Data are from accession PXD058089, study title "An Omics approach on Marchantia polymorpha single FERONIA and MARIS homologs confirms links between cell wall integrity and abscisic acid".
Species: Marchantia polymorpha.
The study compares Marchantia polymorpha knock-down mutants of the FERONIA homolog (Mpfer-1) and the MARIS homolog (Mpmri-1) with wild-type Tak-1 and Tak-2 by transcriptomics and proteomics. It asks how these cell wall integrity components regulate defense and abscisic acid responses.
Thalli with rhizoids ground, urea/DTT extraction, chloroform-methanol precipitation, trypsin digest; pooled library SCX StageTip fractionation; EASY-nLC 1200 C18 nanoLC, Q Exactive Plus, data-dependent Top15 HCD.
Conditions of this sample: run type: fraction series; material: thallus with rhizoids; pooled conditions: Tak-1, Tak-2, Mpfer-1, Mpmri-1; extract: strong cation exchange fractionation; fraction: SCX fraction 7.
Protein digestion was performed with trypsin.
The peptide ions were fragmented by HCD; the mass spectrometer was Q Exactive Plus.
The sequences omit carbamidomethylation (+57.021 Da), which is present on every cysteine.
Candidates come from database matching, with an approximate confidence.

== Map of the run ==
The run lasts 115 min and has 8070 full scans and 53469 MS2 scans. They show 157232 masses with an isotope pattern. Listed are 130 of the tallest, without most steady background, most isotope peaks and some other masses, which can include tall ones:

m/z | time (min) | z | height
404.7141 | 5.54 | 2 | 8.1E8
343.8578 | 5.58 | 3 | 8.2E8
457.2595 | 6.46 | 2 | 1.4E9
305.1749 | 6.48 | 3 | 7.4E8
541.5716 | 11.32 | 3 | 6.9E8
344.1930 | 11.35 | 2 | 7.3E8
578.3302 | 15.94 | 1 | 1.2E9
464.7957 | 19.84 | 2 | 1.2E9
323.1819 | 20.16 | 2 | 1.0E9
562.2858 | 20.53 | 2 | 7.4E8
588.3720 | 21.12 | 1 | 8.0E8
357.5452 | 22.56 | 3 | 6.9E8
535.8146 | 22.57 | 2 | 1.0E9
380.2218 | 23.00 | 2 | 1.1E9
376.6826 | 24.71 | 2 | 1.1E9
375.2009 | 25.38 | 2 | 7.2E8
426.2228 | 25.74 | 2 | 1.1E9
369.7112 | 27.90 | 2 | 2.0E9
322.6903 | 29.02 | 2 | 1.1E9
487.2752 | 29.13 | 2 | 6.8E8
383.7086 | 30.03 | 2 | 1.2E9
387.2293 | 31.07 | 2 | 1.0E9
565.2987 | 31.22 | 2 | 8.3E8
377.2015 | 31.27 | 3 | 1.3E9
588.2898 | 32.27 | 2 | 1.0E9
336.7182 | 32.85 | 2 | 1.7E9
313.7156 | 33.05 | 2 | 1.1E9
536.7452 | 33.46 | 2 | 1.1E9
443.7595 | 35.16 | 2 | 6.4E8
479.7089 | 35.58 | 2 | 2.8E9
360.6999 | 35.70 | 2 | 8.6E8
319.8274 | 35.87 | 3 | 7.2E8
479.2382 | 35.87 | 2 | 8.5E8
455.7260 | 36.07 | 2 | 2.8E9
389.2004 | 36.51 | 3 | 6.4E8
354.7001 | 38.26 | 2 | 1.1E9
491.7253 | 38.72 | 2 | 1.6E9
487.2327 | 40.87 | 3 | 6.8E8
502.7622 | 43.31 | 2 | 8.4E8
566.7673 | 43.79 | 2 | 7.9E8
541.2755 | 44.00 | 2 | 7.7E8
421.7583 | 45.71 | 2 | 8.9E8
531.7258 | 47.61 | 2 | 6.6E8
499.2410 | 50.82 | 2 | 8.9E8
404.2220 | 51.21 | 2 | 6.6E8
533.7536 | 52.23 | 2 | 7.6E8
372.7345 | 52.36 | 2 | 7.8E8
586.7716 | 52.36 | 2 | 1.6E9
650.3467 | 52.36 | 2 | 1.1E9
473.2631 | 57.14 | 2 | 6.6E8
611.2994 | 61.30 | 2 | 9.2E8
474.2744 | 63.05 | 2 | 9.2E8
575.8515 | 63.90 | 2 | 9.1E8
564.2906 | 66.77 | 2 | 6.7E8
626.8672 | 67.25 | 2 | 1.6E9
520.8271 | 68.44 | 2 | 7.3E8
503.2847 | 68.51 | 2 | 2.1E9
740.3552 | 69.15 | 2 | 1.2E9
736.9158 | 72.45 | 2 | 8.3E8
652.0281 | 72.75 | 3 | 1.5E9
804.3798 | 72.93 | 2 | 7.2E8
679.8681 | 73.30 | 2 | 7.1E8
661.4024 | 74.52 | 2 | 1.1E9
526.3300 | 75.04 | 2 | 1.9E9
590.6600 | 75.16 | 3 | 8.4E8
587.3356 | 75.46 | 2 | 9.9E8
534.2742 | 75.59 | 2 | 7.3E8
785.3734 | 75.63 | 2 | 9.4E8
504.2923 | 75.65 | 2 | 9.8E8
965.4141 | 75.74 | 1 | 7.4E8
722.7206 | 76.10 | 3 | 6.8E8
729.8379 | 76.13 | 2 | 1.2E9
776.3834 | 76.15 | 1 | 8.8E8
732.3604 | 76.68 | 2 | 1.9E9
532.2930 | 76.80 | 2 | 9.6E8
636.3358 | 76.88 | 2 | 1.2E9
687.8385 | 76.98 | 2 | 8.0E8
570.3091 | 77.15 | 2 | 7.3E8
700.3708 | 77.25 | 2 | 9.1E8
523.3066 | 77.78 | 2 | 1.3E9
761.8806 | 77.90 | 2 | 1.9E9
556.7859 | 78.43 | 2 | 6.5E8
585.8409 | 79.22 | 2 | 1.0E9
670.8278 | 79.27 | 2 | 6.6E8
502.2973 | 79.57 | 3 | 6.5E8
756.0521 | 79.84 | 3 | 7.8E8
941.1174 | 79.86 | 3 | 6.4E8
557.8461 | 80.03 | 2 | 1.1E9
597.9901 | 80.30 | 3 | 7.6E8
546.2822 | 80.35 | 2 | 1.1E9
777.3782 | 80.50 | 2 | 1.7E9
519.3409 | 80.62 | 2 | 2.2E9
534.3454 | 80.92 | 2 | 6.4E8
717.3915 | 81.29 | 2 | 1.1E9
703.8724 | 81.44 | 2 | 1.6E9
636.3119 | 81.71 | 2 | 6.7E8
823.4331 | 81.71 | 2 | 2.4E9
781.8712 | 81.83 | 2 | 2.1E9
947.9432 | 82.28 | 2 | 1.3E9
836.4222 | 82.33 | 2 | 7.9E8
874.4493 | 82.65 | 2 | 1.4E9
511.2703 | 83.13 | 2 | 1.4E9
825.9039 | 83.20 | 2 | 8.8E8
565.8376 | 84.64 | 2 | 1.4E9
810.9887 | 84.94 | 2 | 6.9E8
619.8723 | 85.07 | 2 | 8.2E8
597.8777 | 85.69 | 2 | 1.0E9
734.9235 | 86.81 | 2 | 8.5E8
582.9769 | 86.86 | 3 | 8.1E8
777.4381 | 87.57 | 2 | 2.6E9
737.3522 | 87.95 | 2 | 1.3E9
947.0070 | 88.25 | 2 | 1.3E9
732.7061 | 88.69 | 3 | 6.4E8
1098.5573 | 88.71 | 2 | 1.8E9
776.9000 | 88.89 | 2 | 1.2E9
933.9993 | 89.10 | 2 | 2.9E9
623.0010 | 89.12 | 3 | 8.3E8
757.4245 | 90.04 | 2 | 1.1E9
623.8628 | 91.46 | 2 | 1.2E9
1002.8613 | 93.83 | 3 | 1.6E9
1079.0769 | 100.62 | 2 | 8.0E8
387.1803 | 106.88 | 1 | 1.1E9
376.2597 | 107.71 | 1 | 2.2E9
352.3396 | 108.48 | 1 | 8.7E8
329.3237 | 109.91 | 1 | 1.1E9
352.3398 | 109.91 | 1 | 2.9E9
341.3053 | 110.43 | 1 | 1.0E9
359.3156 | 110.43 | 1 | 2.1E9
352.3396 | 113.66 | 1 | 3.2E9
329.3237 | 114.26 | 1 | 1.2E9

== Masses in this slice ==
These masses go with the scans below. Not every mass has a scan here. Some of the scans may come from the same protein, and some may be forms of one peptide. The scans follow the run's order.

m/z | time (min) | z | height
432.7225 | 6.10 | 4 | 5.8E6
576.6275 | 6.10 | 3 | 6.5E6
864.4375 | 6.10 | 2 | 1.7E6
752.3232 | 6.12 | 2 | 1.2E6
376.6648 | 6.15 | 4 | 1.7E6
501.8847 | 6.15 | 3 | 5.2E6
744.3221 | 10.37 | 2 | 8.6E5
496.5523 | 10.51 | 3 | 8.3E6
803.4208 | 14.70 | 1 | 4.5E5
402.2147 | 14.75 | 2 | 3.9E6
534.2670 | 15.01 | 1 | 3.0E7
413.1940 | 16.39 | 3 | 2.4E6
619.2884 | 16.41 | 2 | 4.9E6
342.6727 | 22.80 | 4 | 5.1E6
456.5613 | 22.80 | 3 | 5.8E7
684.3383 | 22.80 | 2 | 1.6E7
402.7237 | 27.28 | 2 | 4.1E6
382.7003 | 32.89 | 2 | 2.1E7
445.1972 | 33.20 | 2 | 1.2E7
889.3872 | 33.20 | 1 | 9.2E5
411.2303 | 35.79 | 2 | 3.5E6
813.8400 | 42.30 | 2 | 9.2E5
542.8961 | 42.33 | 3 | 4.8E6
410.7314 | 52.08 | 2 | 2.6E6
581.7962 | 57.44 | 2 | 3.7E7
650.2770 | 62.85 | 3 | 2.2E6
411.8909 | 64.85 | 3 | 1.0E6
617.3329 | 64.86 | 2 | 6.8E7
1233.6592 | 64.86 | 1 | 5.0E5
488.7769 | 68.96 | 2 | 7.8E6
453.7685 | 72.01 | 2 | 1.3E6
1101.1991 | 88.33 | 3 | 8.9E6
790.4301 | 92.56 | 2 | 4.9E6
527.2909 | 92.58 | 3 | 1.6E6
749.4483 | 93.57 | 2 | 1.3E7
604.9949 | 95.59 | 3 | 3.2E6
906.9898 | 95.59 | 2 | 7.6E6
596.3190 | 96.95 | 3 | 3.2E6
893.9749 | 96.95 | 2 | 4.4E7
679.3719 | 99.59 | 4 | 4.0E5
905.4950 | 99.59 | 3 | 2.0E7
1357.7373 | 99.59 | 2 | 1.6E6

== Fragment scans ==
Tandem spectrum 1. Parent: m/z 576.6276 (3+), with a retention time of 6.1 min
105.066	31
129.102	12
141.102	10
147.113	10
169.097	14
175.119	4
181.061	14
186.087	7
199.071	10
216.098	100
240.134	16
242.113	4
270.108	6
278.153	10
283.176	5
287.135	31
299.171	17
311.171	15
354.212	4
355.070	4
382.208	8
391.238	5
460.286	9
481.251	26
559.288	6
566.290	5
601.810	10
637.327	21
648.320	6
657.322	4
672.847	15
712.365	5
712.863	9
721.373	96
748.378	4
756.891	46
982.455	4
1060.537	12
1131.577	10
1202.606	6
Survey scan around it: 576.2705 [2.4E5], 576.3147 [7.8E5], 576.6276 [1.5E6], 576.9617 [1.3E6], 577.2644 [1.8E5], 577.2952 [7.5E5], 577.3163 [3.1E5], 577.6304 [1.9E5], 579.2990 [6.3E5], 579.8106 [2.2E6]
Candidates, best first:
- SQAPAAAAGNGEKDQGKK, 99%
Peak assignments: b2 216.098, y15^2+ 721.373, y16^2+ 756.891, b3 287.135, y15^3+ 481.251, y13^2+ 637.327, APA internal 240.134, APAA internal 311.171, y14^2+ 672.847, AP internal 169.097, y10 1060.537, y1-H2O 129.102, AP-CO internal 141.102, y1 147.113, y11 1131.577, b2-NH3 199.071, y12^2+ 601.810, y15-NH3^2+ 712.863, y4 460.286, PAAAA internal 382.208, QG internal 186.087, y12 1202.606, b3-NH3 270.108, y11^2+ 566.290, y15-H2O^2+ 712.365, y16-NH3^2+ 748.378

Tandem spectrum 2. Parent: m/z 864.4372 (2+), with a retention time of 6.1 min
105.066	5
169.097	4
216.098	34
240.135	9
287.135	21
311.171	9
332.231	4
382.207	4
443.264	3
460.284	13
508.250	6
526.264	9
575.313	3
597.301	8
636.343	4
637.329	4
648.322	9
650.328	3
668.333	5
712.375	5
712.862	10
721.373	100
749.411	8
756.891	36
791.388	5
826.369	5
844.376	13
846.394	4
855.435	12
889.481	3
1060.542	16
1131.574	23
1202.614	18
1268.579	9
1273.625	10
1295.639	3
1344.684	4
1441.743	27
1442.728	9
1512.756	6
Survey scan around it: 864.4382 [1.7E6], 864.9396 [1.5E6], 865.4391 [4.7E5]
The same neutral mass as scan 1, at another charge and at about the same time. Shared peaks include scan 1's b3, y4, y10, y11, y12, y13^2+, y15^2+ and y16^2+.
Candidates, best first:
- SQAPAAAAGNGEKDQGKK, 99%
Peak assignments: y15^2+ 721.373, y16^2+ 756.891, b2 216.098, y15 1441.743, y11 1131.574, b3 287.135, y12 1202.614, y10 1060.542, y4 460.284, p-H2O^2+ 855.435, y13 1273.625, y15-NH3^2+ 712.862, APAA internal 311.171, b6 526.264, b14 1268.579, APA internal 240.135, b7 597.301, y16 1512.756, b6-H2O 508.250, y15-H2O^2+ 712.375, b8 668.333, b17^2+ 791.388, y13^2+ 637.329, PAAAA internal 382.207, y3 332.231, AP internal 169.097, y14 1344.684, y5 575.313, y4-NH3 443.264, y8 889.481, b8-H2O 650.328

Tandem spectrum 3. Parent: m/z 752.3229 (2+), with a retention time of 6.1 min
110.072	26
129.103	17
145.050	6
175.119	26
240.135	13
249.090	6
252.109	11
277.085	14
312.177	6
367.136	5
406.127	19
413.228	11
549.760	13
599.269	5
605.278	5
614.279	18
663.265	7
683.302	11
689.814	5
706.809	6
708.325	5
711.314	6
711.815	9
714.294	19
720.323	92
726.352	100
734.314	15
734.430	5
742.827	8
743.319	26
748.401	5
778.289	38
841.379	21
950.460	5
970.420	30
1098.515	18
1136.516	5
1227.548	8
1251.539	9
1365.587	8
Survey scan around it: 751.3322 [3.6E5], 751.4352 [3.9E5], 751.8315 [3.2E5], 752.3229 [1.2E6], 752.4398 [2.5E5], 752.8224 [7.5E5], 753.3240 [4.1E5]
Candidates, best first:
- M[Oxidation]EEKEDPSETHR, 99%
Peak assignments: y6 726.352, p-CH4SO^2+ 720.323, b6 778.289, y8 970.420, p-H2O^2+ 743.319, y1 175.119, immonium H 110.072, y7 841.379, b6-CH4SO 714.294, b3 406.127, y10^2+ 614.279, y9 1098.515, b2 277.085, y9^2+ 549.760, y3 413.228, y10 1227.548, b5 663.265, y2 312.177, a2 249.090, b5-CH4SO 599.269, y10-H2O^2+ 605.278

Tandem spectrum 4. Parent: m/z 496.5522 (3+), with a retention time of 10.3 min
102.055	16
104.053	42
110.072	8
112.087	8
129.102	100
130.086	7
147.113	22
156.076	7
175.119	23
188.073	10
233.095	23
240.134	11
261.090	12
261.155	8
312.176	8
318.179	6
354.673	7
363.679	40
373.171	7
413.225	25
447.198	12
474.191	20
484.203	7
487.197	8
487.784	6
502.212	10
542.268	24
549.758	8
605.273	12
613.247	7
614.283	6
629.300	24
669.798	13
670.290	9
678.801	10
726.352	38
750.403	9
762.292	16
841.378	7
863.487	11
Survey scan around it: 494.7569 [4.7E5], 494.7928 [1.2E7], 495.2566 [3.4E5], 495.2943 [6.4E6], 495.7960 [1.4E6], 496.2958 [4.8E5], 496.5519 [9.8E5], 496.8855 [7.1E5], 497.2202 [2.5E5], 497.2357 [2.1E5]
Against scan 3, the neutral mass is about 16.00 Da lighter. Shared peaks include that scan's y1, y2, y3, y6, y7, y9^2+ and y10^2+. Shifted by that mass: that scan's b2 to 261.090, b6 to 762.292.
Candidates, best first:
- MEEKEDPSETHR, 99%
Peak assignments: immonium M 104.053, y6^2+ 363.679, y6 726.352, y3 413.225, y4 542.268, y5 629.300, a2 233.095, y1 175.119, b6 762.292, immonium E 102.055, y11-H2O^2+ 669.798, b2 261.090, y10-H2O^2+ 605.273, EKED internal 502.212, y11^2+ 678.801, y11-NH3^2+ 670.290, y9^2+ 549.758, immonium H 110.072, y2 312.176, immonium R-NH3 112.087, KED internal 373.171, y6-H2O^2+ 354.673, y7 841.378, y10^2+ 614.283

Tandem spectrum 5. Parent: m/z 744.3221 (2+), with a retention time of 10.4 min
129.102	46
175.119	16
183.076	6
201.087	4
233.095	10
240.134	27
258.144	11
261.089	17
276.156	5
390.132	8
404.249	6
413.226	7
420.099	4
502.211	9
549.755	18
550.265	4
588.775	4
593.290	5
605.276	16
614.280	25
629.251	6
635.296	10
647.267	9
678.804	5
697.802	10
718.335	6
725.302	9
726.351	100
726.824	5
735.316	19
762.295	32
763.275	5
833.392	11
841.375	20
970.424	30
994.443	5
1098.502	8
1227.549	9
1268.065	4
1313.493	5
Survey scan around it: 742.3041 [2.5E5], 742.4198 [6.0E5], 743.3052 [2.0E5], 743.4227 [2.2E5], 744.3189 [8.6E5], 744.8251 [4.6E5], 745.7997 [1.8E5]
The same neutral mass as scan 4, at another charge and at about the same time. Recurring here: scan 4's b6, y1, y3, y6, y7, y9^2+, y10^2+ and y11^2+.
Candidates, best first:
- MEEKEDPSETHR, 99%
Peak assignments: y6 726.351, b6 762.295, y8 970.424, EK-H2O internal 240.134, y10^2+ 614.280, y7 841.375, p-H2O^2+ 735.316, y9^2+ 549.755, b2 261.089, y10-H2O^2+ 605.276, y1 175.119, EK internal 258.144, a2 233.095, b5 647.267, y10 1227.549, EKED internal 502.211, b3 390.132, y9 1098.502, y3 413.226, b5-H2O 629.251, y11^2+ 678.804

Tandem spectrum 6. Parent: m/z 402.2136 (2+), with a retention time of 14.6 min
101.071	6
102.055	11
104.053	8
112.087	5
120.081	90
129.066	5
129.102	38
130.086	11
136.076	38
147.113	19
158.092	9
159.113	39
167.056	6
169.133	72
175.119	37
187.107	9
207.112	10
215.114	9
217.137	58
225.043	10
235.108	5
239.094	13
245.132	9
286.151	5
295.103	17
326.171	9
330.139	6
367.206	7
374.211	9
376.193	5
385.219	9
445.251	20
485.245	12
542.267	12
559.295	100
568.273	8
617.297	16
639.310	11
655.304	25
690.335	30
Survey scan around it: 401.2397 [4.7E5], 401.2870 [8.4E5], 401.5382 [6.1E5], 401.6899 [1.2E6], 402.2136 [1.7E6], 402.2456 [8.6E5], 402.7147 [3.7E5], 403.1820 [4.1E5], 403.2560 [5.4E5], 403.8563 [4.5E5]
Candidates, best first:
- LMNAAQR, 99%
Peak assignments: y5 559.295, a2 217.137, y1 175.119, y6 690.335, y4 445.251, y5-NH3 542.267, y3 374.211, y1-NH3 158.092, b2 245.132, immonium M 104.053, immonium Q 101.071, y2-NH3 286.151, immonium R-NH3 112.087

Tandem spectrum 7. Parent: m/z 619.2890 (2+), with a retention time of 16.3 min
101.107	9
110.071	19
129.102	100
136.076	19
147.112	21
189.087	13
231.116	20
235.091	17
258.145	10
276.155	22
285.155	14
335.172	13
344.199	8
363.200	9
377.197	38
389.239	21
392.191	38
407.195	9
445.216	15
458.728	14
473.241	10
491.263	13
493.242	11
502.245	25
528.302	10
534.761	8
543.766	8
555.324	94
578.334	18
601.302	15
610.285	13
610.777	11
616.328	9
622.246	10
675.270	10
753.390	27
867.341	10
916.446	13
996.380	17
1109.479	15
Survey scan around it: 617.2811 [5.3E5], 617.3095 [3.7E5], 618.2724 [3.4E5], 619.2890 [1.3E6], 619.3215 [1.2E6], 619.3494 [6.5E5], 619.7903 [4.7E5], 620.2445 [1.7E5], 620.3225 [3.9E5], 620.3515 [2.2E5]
Candidates, best first:
- KLESSAHYSTD, 99%
Peak assignments: b7^2+ 377.197, b7 753.390, b9^2+ 502.245, immonium Y 136.076, immonium H 110.071, y9 996.380, y2 235.091, y10 1109.479, b8^2+ 458.728, p-H2O^2+ 610.285, b8 916.446, b9-H2O^2+ 493.242, p-NH3^2+ 610.777, y8 867.341, y6-H2O 675.270, y5 622.246, b6 616.328, a1 101.107, b10-H2O^2+ 543.766

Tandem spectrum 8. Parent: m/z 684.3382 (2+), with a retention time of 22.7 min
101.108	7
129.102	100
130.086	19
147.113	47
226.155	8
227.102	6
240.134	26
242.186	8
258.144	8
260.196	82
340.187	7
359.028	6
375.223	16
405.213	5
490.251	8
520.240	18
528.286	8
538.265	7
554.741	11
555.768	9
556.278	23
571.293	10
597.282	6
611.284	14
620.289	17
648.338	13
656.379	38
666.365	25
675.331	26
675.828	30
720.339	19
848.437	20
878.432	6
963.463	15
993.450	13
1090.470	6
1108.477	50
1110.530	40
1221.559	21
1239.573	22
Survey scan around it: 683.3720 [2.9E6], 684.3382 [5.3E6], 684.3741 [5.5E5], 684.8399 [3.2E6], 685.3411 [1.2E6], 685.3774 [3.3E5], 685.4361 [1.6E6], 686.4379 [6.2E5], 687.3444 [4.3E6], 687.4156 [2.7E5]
Candidates, best first:
- KEFDKTEDDLK, 99%
Peak assignments: y1-H2O 129.102, y2 260.196, b9 1108.477, y1 147.113, y9 1110.530, p-NH3^2+ 675.828, b2-H2O 240.134, p-H2O^2+ 675.331, y10 1239.573, b10 1221.559, y7 848.437, y1-NH3 130.086, y6 720.339, b4 520.240, y10^2+ 620.289, y3 375.223, y8 963.463, b10^2+ 611.284, b8 993.450, b5 648.338, b9^2+ 554.741, y9^2+ 555.768, b2 258.144, y4 490.251, y2-H2O 242.186, a1 101.108, b7 878.432, b9-H2O 1090.470, b3 405.213

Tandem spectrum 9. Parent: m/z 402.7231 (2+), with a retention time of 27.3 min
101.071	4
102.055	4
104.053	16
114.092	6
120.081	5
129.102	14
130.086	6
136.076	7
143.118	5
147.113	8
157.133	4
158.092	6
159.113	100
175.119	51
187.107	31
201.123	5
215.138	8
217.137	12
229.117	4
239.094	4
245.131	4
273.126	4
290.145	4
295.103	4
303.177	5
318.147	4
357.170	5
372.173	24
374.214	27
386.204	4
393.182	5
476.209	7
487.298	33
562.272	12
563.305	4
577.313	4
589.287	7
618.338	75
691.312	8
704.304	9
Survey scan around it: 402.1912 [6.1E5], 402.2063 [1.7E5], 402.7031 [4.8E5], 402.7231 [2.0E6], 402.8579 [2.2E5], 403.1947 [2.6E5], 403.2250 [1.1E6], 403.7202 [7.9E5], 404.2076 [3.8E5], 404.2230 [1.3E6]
Candidates, best first:
- SVMLAQR, 99%
Peak assignments: a2 159.113, y5 618.338, y1 175.119, y4 487.298, b2 187.107, y3 374.214, immonium M 104.053, ML-CO internal 217.137, y1-NH3 158.092, y2 303.177, b3 318.147, ML internal 245.131, immonium Q 101.071

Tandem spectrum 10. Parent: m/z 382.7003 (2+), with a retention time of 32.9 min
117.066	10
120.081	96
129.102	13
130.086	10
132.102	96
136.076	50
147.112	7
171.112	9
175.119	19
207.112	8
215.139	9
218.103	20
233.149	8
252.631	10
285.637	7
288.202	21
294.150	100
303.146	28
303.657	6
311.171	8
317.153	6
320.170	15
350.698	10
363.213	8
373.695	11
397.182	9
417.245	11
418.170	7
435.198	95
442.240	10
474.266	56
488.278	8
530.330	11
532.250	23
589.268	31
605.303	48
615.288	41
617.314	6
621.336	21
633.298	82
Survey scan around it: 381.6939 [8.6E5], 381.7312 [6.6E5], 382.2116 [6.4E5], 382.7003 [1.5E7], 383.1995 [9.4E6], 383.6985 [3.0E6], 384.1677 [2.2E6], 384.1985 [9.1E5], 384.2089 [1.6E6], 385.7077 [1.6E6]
Candidates, best first: unidentified

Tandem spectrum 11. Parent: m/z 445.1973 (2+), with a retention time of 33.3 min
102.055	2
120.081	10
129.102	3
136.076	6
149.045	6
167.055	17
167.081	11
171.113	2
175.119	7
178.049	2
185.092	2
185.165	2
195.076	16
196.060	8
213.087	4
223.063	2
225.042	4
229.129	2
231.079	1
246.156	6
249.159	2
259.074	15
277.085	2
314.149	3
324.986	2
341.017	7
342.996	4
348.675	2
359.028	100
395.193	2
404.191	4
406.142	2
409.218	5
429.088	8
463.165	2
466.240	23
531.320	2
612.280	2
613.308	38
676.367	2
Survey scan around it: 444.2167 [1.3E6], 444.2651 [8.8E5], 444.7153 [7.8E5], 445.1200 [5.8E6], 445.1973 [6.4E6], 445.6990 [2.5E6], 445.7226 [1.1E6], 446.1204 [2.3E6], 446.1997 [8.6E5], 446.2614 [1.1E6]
Candidates, best first:
- EM[Oxidation]FGYAR, 99%
Peak assignments: y5 613.308, y4 466.240, b2-H2O 259.074, immonium F 120.081, y1 175.119, y2 246.156, immonium Y 136.076, y3 409.218, b2-CH4SO 213.087, b2 277.085, b3-H2O 406.142, a1 102.055, y2-NH3 229.129, b4-H2O 463.165

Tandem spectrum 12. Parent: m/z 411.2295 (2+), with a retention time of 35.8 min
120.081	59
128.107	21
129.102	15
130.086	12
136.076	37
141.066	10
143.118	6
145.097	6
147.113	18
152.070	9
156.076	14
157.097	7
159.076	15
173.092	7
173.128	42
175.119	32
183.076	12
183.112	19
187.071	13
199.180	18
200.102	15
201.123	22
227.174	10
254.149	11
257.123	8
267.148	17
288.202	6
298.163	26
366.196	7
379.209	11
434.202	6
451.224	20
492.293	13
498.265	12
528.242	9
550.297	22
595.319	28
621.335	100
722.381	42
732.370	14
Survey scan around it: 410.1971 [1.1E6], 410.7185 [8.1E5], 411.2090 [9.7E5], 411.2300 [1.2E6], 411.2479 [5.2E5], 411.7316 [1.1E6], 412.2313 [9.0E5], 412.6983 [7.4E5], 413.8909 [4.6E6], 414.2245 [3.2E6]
Candidates, best first:
- VTAVFER, 99%
Peak assignments: y5 621.335, immonium F 120.081, y6 722.381, a2 173.128, y1 175.119, y4 550.297, b2 201.123, b2-H2O 183.112, b3-H2O 254.149, TA internal 173.092, y3-NH3 434.202, TA-CO internal 145.097

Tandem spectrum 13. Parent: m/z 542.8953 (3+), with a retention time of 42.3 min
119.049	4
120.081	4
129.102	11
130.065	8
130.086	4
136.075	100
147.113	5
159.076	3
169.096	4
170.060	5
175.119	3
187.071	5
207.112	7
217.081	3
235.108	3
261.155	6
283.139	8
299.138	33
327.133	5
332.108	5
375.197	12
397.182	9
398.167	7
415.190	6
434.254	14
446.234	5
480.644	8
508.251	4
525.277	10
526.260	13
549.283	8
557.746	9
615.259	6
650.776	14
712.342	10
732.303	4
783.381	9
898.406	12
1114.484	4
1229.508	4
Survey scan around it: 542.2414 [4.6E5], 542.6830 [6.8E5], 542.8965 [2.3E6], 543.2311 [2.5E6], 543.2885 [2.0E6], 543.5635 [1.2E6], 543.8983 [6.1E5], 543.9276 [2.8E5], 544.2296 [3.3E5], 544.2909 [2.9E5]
Candidates, best first:
- YYADSEDAYDMRK, 99%
Peak assignments: immonium Y 136.075, a2 299.138, y3 434.254, y11^2+ 650.776, y7 898.406, y1-H2O 129.102, y5 712.342, y9^2+ 557.746, y6 783.381, y4 549.283, b3 398.167, YA-CO internal 207.112, y10^2+ 615.259, AD internal 187.071, b2 327.133, y1 147.113, DSE internal 332.108, y9 1114.484, y1-NH3 130.086, y12^2+ 732.303, y10 1229.508, YA internal 235.108, SE internal 217.081, AD-CO internal 159.076

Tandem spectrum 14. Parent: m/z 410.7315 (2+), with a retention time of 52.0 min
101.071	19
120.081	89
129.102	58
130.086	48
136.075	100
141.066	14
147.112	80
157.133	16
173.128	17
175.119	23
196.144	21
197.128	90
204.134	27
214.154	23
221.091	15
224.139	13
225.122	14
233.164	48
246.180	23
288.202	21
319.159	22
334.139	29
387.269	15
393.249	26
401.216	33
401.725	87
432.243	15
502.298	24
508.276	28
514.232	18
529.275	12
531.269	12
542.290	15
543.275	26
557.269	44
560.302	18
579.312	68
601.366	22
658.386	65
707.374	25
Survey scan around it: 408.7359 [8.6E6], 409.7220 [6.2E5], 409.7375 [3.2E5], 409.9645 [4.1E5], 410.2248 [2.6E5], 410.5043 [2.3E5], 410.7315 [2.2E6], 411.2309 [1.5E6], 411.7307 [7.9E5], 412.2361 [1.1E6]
Candidates, best first:
- LFQIDGK, 98%
Peak assignments: immonium F 120.081, p-H2O^2+ 401.725, y1 147.112, y1-H2O 129.102, y1-NH3 130.086, a2 233.164, y2 204.134, y5-NH3 543.275, y6 707.374, b4 502.298, y3 319.159, immonium Q 101.071, y5 560.302, y4 432.243, y5-H2O 542.290

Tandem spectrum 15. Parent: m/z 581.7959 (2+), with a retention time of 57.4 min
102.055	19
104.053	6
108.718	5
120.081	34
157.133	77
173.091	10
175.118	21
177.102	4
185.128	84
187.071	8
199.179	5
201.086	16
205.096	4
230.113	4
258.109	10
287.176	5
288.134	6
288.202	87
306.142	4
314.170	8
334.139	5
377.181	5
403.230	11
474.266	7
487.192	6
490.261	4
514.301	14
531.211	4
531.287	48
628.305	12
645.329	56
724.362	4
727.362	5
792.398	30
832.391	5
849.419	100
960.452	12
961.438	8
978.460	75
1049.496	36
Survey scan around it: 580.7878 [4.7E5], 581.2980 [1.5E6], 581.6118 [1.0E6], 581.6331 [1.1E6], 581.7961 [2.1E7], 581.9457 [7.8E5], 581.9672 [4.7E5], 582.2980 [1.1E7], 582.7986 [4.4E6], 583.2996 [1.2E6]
Candidates, best first:
- LAEGFNGADLR, 99%
Peak assignments: y8 849.419, y2 288.202, b2 185.128, a2 157.133, y9 978.460, y6 645.329, y5 531.287, y10 1049.496, immonium F 120.081, y7 792.398, y1 175.118, immonium E 102.055, AE internal 201.086, y6-NH3 628.305, y9-H2O 960.452, y3 403.230, AE-CO internal 173.091, AEG internal 258.109, EG internal 187.071, y9-NH3 961.438, b3 314.170, y4 474.266, y8-NH3 832.391, EGF internal 334.139, GF-CO internal 177.102, GF internal 205.096

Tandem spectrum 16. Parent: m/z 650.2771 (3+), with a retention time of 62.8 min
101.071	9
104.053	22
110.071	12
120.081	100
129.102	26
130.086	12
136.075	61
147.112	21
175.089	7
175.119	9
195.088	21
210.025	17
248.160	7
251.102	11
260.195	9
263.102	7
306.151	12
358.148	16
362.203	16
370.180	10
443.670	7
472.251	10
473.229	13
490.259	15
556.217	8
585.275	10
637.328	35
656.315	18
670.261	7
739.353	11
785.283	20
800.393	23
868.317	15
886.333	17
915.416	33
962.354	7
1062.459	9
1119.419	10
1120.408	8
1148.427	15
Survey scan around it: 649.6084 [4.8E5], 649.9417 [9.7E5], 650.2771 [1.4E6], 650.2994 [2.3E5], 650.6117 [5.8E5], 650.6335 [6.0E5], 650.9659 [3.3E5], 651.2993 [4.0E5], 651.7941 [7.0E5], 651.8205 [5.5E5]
Candidates, best first:
- MATHDNDTFDYFQNTK picked at isotope +1, 99%
Peak assignments: immonium F 120.081, immonium Y 136.075, y5 637.328, y7 915.416, y1-H2O 129.102, y6 800.393, immonium M 104.053, y1 147.112, b7 785.283, b8 886.333, y3 362.203, y4 490.259, b8-H2O 868.317, b10 1148.427, y4-NH3 473.229, y1-NH3 130.086, immonium H 110.071, y4-H2O 472.251, immonium Q 101.071, b5 556.217, y2 248.160, b8^2+ 443.670, FD internal 263.102, a2 175.089, b6 670.261

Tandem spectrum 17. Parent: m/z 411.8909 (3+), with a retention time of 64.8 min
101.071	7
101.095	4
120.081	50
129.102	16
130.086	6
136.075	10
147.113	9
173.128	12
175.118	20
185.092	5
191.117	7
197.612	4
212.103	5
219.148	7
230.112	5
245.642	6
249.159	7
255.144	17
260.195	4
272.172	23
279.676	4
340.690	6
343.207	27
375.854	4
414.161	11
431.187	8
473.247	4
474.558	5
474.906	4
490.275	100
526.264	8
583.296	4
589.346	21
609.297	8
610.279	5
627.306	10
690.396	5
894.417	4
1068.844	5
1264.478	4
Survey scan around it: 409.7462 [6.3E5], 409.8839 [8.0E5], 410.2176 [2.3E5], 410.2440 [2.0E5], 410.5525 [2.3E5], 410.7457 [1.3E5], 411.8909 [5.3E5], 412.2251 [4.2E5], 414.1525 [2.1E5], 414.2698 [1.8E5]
Candidates, best first:
- QTSGGLTVFAPR, 99%
Peak assignments: y4 490.275, immonium F 120.081, y3 343.207, y2 272.172, y5 589.346, y1 175.118, y2-NH3 255.144, b5-NH3 414.161, b7-H2O 627.306, b5 431.187, b6-H2O 526.264, a1 101.071, y4^2+ 245.642, y6 690.396, b2 230.112, b2-H2O 212.103, y4-NH3 473.247

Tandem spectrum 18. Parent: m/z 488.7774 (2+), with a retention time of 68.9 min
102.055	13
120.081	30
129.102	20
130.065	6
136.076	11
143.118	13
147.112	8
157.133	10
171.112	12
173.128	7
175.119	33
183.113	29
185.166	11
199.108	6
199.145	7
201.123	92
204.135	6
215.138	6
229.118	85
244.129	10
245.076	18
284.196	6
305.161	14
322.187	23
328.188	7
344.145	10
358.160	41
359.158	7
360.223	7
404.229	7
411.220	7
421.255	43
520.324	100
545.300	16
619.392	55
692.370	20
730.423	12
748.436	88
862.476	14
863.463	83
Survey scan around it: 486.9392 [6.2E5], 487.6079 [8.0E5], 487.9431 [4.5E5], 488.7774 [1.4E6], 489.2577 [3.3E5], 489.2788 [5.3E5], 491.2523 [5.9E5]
Candidates, best first:
- LDEVVVFR, 99%
Peak assignments: y4 520.324, a2 201.123, y6 748.436, b2 229.118, y7 863.463, y5 619.392, y3 421.255, b3 358.160, y1 175.119, immonium F 120.081, y2 322.187, DE internal 245.076, y2-NH3 305.161, immonium E 102.055, y6-H2O 730.423, DEV internal 344.145, y3-NH3 404.229, EVV internal 328.188, VV internal 199.145

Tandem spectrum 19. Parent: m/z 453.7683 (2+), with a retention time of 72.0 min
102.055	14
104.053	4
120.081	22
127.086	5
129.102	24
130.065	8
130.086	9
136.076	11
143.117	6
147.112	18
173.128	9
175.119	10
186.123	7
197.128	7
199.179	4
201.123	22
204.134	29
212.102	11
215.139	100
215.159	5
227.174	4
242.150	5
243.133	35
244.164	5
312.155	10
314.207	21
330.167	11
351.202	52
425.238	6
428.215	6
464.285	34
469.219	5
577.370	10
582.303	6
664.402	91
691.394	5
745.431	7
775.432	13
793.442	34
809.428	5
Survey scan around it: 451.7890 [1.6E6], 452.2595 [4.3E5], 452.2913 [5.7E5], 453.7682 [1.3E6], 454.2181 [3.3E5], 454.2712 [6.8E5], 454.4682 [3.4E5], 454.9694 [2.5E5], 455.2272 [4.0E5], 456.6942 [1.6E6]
Candidates, best first:
- LESILFGK, 99%
Peak assignments: a2 215.139, y6 664.402, y3 351.202, b2 243.133, y4 464.285, y7 793.442, y2 204.134, y1-H2O 129.102, immonium F 120.081, SI internal 201.123, SIL internal 314.207, y1 147.112, immonium E 102.055, y7-H2O 775.432, b3 330.167, y5 577.370, b3-H2O 312.155, SI-CO internal 173.128, y1-NH3 130.086, y2-H2O 186.123, b4-H2O 425.238, IL-CO internal 199.179, IL internal 227.174

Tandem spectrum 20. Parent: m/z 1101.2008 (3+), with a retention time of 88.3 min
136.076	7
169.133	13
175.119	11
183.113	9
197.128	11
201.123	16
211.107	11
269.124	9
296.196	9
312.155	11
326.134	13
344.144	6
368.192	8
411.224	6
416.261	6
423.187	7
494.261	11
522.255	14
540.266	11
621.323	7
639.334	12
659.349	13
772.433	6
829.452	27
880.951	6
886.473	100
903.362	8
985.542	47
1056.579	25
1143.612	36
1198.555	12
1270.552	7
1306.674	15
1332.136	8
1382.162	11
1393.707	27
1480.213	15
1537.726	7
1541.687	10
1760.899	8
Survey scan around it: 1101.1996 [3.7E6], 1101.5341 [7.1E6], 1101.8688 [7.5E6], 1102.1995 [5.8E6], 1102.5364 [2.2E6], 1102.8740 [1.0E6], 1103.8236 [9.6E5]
Candidates, best first:
- EVDPVVYNMLHEDPGNVSYSAVGGLNEQIR, 99%
Peak assignments: y8 886.473, y9 985.542, y11 1143.612, y13 1393.707, y7 829.452, y10 1056.579, a2 201.123, y12 1306.674, b5-H2O 522.255, y5 659.349, b3-H2O 326.134, PV-CO internal 169.133, b6 639.334, PV internal 197.128, y1 175.119, b5 540.266, b2-H2O 211.107, VDP internal 312.155, b13 1541.687, PVV internal 296.196, PGN internal 269.124, y24^2+ 1332.136, PGNV internal 368.192, y17 1760.899, immonium Y 136.076, b6-H2O 621.323, b4-H2O 423.187, y17^2+ 880.951, y3 416.261, VDPV internal 411.224, y6 772.433, b3 344.144

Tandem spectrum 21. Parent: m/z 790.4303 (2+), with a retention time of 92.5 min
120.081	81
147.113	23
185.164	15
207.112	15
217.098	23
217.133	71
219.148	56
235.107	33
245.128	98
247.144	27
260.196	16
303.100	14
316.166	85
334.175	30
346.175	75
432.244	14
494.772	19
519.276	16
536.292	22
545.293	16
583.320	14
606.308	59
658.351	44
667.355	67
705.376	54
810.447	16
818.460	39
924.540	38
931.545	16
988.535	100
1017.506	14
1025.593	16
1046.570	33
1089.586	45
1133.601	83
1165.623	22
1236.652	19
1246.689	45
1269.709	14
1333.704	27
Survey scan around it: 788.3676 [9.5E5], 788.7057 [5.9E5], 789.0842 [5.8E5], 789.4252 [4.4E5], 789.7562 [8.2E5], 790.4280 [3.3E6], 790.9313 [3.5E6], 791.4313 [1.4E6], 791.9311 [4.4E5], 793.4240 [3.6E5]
Candidates, best first:
- FSVLSDLLVSSGVEK, 99%
Peak assignments: b3-H2O 316.166, y11 1133.601, immonium F 120.081, y6 606.308, y7 705.376, y12 1246.689, y8 818.460, y10 1046.570, b2 235.107, b3 334.175, b2-H2O 217.098, y1 147.113, y9 931.545, y5 519.276, a2 207.112, y4 432.244

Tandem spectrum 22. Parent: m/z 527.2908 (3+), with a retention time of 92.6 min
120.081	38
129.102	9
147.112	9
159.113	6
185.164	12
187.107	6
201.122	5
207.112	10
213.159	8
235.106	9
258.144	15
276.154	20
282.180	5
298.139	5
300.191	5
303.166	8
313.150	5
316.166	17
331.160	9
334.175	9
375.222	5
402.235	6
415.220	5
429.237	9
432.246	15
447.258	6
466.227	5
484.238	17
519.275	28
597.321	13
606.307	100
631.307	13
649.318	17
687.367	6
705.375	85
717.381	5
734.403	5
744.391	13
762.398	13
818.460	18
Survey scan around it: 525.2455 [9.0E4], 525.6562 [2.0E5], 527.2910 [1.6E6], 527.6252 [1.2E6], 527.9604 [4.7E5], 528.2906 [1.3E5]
The same neutral mass as scan 21, in a different charge state and at about the same time. Recurring here: that scan's b2, b3, y1, y4, y5, y6, y7 and y8.
Candidates, best first:
- FSVLSDLLVSSGVEK, 99%
Peak assignments: y6 606.307, y7 705.375, immonium F 120.081, y5 519.275, y2 276.154, y8 818.460, b6 649.318, b3-H2O 316.166, y2-H2O 258.144, y4 432.246, b7-H2O 744.391, b7 762.398, b6-H2O 631.307, VL-CO internal 185.164, a2 207.112, y1-H2O 129.102, b3 334.175, y1 147.112, VSSG internal 331.160, b2 235.106, VL internal 213.159, SV-CO internal 159.113, SV internal 187.107, b4 447.258, y7-H2O 687.367, a7 734.403, SVL internal 300.191, SVL-H2O internal 282.180, LS internal 201.122, y3 375.222, y4-NH3 415.220

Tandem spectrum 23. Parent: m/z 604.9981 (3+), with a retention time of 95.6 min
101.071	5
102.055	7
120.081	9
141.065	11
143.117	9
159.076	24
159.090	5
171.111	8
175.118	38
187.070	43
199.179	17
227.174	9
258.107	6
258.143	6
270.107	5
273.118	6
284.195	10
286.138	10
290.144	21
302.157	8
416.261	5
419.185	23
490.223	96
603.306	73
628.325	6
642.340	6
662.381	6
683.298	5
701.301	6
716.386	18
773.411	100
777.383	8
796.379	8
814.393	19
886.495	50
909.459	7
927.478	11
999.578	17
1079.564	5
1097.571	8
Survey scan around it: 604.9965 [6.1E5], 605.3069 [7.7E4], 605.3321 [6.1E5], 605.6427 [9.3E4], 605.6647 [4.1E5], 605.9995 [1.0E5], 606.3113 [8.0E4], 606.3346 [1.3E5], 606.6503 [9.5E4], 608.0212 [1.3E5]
Candidates, best first:
- GEVGTEQLLLGLIAEDR, 99%
Peak assignments: y7 773.411, y4 490.223, y5 603.306, y8 886.495, b2 187.070, y1 175.118, a2 159.076, y3 419.185, y2 290.144, b8 814.393, y6 716.386, LL-CO internal 199.179, y9 999.578, b9 927.478, b3 286.138, LLG internal 284.195, LL internal 227.174, LG-CO internal 143.117, LG internal 171.111, b11 1097.571, b8-H2O 796.379, y5^2+ 302.157, b9-H2O 909.459, immonium E 102.055, b7 701.301, a3 258.143, EQ internal 258.107, y2-NH3 273.118, immonium Q 101.071, b7-H2O 683.298, b11-H2O 1079.564

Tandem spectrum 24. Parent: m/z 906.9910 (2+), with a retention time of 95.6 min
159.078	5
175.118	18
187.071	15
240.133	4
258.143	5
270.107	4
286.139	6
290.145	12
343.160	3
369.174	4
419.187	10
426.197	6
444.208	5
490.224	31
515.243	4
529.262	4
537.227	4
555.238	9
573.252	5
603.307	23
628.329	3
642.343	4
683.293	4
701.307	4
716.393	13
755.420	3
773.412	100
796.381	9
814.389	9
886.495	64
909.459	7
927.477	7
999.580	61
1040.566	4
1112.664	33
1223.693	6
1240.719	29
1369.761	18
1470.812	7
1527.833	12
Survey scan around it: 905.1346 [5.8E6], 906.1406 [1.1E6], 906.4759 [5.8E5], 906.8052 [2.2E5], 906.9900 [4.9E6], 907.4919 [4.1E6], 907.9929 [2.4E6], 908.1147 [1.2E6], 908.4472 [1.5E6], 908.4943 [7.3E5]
The same neutral mass as scan 23, at another charge and at about the same time. The peaks in common include scan 23's y2, y3, y4, y5, y6, y7, y8 and y9.
Candidates, best first:
- GEVGTEQLLLGLIAEDR, 99%
Peak assignments: y7 773.412, y8 886.495, y9 999.580, y10 1112.664, y4 490.224, y11 1240.719, y5 603.307, y12 1369.761, y1 175.118, b2 187.071, y6 716.393, y14 1527.833, y2 290.145, y3 419.187, b8-H2O 796.381, b8 814.389, b6-H2O 555.238, y13 1470.812, b9 927.477, b9-H2O 909.459, b3 286.139, y11-NH3 1223.693, b5-H2O 426.197, a3 258.143, b5 444.208, b6 573.252, a2 159.078, b10 1040.566, b7 701.307, b7-H2O 683.293, b4 343.160, y14-H2O^2+ 755.420

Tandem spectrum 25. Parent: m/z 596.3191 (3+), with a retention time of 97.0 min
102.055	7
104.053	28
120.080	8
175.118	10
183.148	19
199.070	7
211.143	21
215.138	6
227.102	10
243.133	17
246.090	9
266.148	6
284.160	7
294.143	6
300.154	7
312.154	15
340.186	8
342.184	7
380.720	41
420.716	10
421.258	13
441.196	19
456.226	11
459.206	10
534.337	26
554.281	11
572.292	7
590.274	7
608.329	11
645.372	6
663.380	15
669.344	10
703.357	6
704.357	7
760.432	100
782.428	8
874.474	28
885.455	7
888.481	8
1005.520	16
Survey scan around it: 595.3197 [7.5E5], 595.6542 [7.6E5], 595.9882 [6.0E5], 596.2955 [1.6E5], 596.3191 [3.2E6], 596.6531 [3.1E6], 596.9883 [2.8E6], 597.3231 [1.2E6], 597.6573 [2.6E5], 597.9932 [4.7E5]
Candidates, best first:
- ESIELPLMNPELFVR, 99%
Peak assignments: y6 760.432, y6^2+ 380.720, y7 874.474, immonium M 104.053, y4 534.337, LP internal 211.143, b4-H2O 441.196, LP-CO internal 183.148, IE internal 243.133, y8 1005.520, b3-H2O 312.154, y5 663.380, y3 421.258, PLMN internal 456.226, y10^2+ 608.329, b5-H2O 554.281, y1 175.118, b6 669.344, b4 459.206, PE internal 227.102, MN internal 246.090, ELP internal 340.186, b7 782.428, immonium F 120.080, PLM internal 342.184, b5 572.292, b2-H2O 199.070, a1 102.055, y5-H2O 645.372, IE-CO internal 215.138

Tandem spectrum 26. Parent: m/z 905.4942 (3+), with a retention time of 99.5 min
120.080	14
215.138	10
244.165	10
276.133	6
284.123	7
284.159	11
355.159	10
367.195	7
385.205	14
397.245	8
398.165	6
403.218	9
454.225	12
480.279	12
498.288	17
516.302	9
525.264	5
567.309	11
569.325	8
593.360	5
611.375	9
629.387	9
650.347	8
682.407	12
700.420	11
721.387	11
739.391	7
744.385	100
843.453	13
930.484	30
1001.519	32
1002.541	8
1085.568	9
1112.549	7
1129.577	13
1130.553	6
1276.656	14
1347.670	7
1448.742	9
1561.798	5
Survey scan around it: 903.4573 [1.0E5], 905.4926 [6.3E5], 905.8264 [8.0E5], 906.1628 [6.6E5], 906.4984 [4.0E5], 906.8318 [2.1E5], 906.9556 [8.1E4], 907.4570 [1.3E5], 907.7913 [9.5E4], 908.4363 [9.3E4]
Candidates, best first:
- TSITLLAPADAVLTAFQASVPNADTVK, 99%
Peak assignments: y7 744.385, y10 1001.519, y9 930.484, b5-H2O 498.288, immonium F 120.080, b4-H2O 385.205, y12 1276.656, y8 843.453, y11 1129.577, b7-H2O 682.407, PADAV internal 454.225, b3-H2O 284.159, PADAVL internal 567.309, b7 700.420, APAD internal 355.159, IT internal 215.138, b6-H2O 611.375, b5 516.302, b4 403.218, y14 1448.742, b6 629.387, y11-NH3 1112.549, PAD internal 284.123, y13 1347.670, FQ internal 276.133, PNAD internal 398.165, y15 1561.798

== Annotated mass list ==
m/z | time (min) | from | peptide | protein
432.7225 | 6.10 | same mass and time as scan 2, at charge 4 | SQAPAAAAGNGEKDQGKK | N-acetyltransferase domain-containing protein (A0A176VI34)
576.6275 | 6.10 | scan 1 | SQAPAAAAGNGEKDQGKK | N-acetyltransferase domain-containing protein (A0A176VI34)
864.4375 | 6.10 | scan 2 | SQAPAAAAGNGEKDQGKK | N-acetyltransferase domain-containing protein (A0A176VI34)
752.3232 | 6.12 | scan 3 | M[Oxidation]EEKEDPSETHR | N-acetyltransferase domain-containing protein (A0A176VI34)
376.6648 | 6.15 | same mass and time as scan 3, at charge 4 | M[Oxidation]EEKEDPSETHR | N-acetyltransferase domain-containing protein (A0A176VI34)
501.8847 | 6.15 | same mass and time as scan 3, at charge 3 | M[Oxidation]EEKEDPSETHR | N-acetyltransferase domain-containing protein (A0A176VI34)
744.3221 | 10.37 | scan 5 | MEEKEDPSETHR | N-acetyltransferase domain-containing protein (A0A176VI34)
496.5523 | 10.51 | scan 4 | MEEKEDPSETHR | N-acetyltransferase domain-containing protein (A0A176VI34)
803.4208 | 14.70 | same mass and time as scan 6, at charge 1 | LMNAAQR | N-acetyltransferase domain-containing protein (A0A176VI34)
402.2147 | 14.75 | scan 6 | LMNAAQR | N-acetyltransferase domain-containing protein (A0A176VI34)
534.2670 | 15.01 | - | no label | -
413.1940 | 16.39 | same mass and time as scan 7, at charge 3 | KLESSAHYSTD | AAA+ ATPase domain-containing protein (A0A176VLC5)
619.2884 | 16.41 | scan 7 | KLESSAHYSTD | AAA+ ATPase domain-containing protein (A0A176VLC5)
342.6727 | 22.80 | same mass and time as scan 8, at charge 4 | KEFDKTEDDLK | AAA+ ATPase domain-containing protein (A0A176VLC5)
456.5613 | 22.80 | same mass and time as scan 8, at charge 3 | KEFDKTEDDLK | AAA+ ATPase domain-containing protein (A0A176VLC5)
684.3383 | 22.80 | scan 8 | KEFDKTEDDLK | AAA+ ATPase domain-containing protein (A0A176VLC5)
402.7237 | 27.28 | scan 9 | SVMLAQR | Clp R domain-containing protein (A0A176VLV1)
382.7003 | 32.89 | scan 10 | no label | -
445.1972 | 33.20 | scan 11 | EM[Oxidation]FGYAR | AAA+ ATPase domain-containing protein (A0A176VLC5)
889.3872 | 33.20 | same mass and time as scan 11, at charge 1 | EM[Oxidation]FGYAR | AAA+ ATPase domain-containing protein (A0A176VLC5)
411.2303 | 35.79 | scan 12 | VTAVFER | Clp R domain-containing protein (A0A176VLV1)
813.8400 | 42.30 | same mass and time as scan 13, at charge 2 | YYADSEDAYDMRK | N-acetyltransferase domain-containing protein (A0A176VI34)
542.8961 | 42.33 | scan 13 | YYADSEDAYDMRK | N-acetyltransferase domain-containing protein (A0A176VI34)
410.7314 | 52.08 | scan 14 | LFQIDGK | U3 small nucleolar RNA-associated protein 18 homolog (A0A176WNC4)
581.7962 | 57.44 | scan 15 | LAEGFNGADLR | AAA+ ATPase domain-containing protein (A0A176VLC5)
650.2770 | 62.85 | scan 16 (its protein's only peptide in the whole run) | MATHDNDTFDYFQNTK picked at isotope +1 | phospholipase D (A0A2R6VYY9) (rests on one peptide)
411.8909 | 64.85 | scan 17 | QTSGGLTVFAPR | FAS1 domain-containing protein (A0A176W0U3)
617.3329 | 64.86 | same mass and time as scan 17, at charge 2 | QTSGGLTVFAPR | FAS1 domain-containing protein (A0A176W0U3)
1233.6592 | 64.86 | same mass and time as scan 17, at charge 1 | QTSGGLTVFAPR | FAS1 domain-containing protein (A0A176W0U3)
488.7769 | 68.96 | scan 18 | LDEVVVFR | Clp R domain-containing protein (A0A176VLV1)
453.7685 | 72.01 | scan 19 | LESILFGK | U3 small nucleolar RNA-associated protein 18 homolog (A0A176WNC4)
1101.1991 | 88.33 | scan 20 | EVDPVVYNMLHEDPGNVSYSAVGGLNEQIR | AAA+ ATPase domain-containing protein (A0A176VLC5)
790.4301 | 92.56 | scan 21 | FSVLSDLLVSSGVEK | FAS1 domain-containing protein (A0A176W0U3)
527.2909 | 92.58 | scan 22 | FSVLSDLLVSSGVEK | FAS1 domain-containing protein (A0A176W0U3)
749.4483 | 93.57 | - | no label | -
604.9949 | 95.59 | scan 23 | GEVGTEQLLLGLIAEDR | Clp R domain-containing protein (A0A176VLV1)
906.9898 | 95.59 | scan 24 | GEVGTEQLLLGLIAEDR | Clp R domain-containing protein (A0A176VLV1)
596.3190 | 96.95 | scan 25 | ESIELPLMNPELFVR | AAA+ ATPase domain-containing protein (A0A176VLC5)
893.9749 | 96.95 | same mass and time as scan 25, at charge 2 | ESIELPLMNPELFVR | AAA+ ATPase domain-containing protein (A0A176VLC5)
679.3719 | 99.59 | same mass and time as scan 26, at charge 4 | TSITLLAPADAVLTAFQASVPNADTVK | FAS1 domain-containing protein (A0A176W0U3)
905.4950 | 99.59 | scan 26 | TSITLLAPADAVLTAFQASVPNADTVK | FAS1 domain-containing protein (A0A176W0U3)
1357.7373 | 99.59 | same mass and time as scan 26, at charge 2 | TSITLLAPADAVLTAFQASVPNADTVK | FAS1 domain-containing protein (A0A176W0U3)

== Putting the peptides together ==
- Scans 1, 2, 3, 4, 5, 6 and 13: 4 peptides of N-acetyltransferase domain-containing protein (AXG93_1040s1200, A0A176VI34). These scans cover residues 121-132, 165-171, 212-224 and 282-299 of its 314 residues.
- Scans 7, 8, 11, 15, 20 and 25: 6 peptides of AAA+ ATPase domain-containing protein (AXG93_2550s1050, A0A176VLC5). These scans cover residues 92-102, 168-197, 201-215, 271-277, 388-398 and 433-443 of its 447 residues.
- Scans 9, 12, 18, 23 and 24: 4 peptides of Clp R domain-containing protein (AXG93_3988s1100, A0A176VLV1). These scans cover residues 124-130, 138-144, 152-168 and 887-894 of its 1012 residues.
- Scans 14 and 19: 2 peptides of U3 small nucleolar RNA-associated protein 18 homolog (AXG93_167s1380, A0A176WNC4). These scans cover residues 32-39 and 230-236 of its 506 residues.
- Scans 17, 21, 22 and 26: 3 peptides of FAS1 domain-containing protein (AXG93_1480s1060, A0A176W0U3). These scans cover residues 88-102, 108-134 and 267-278 of its 460 residues.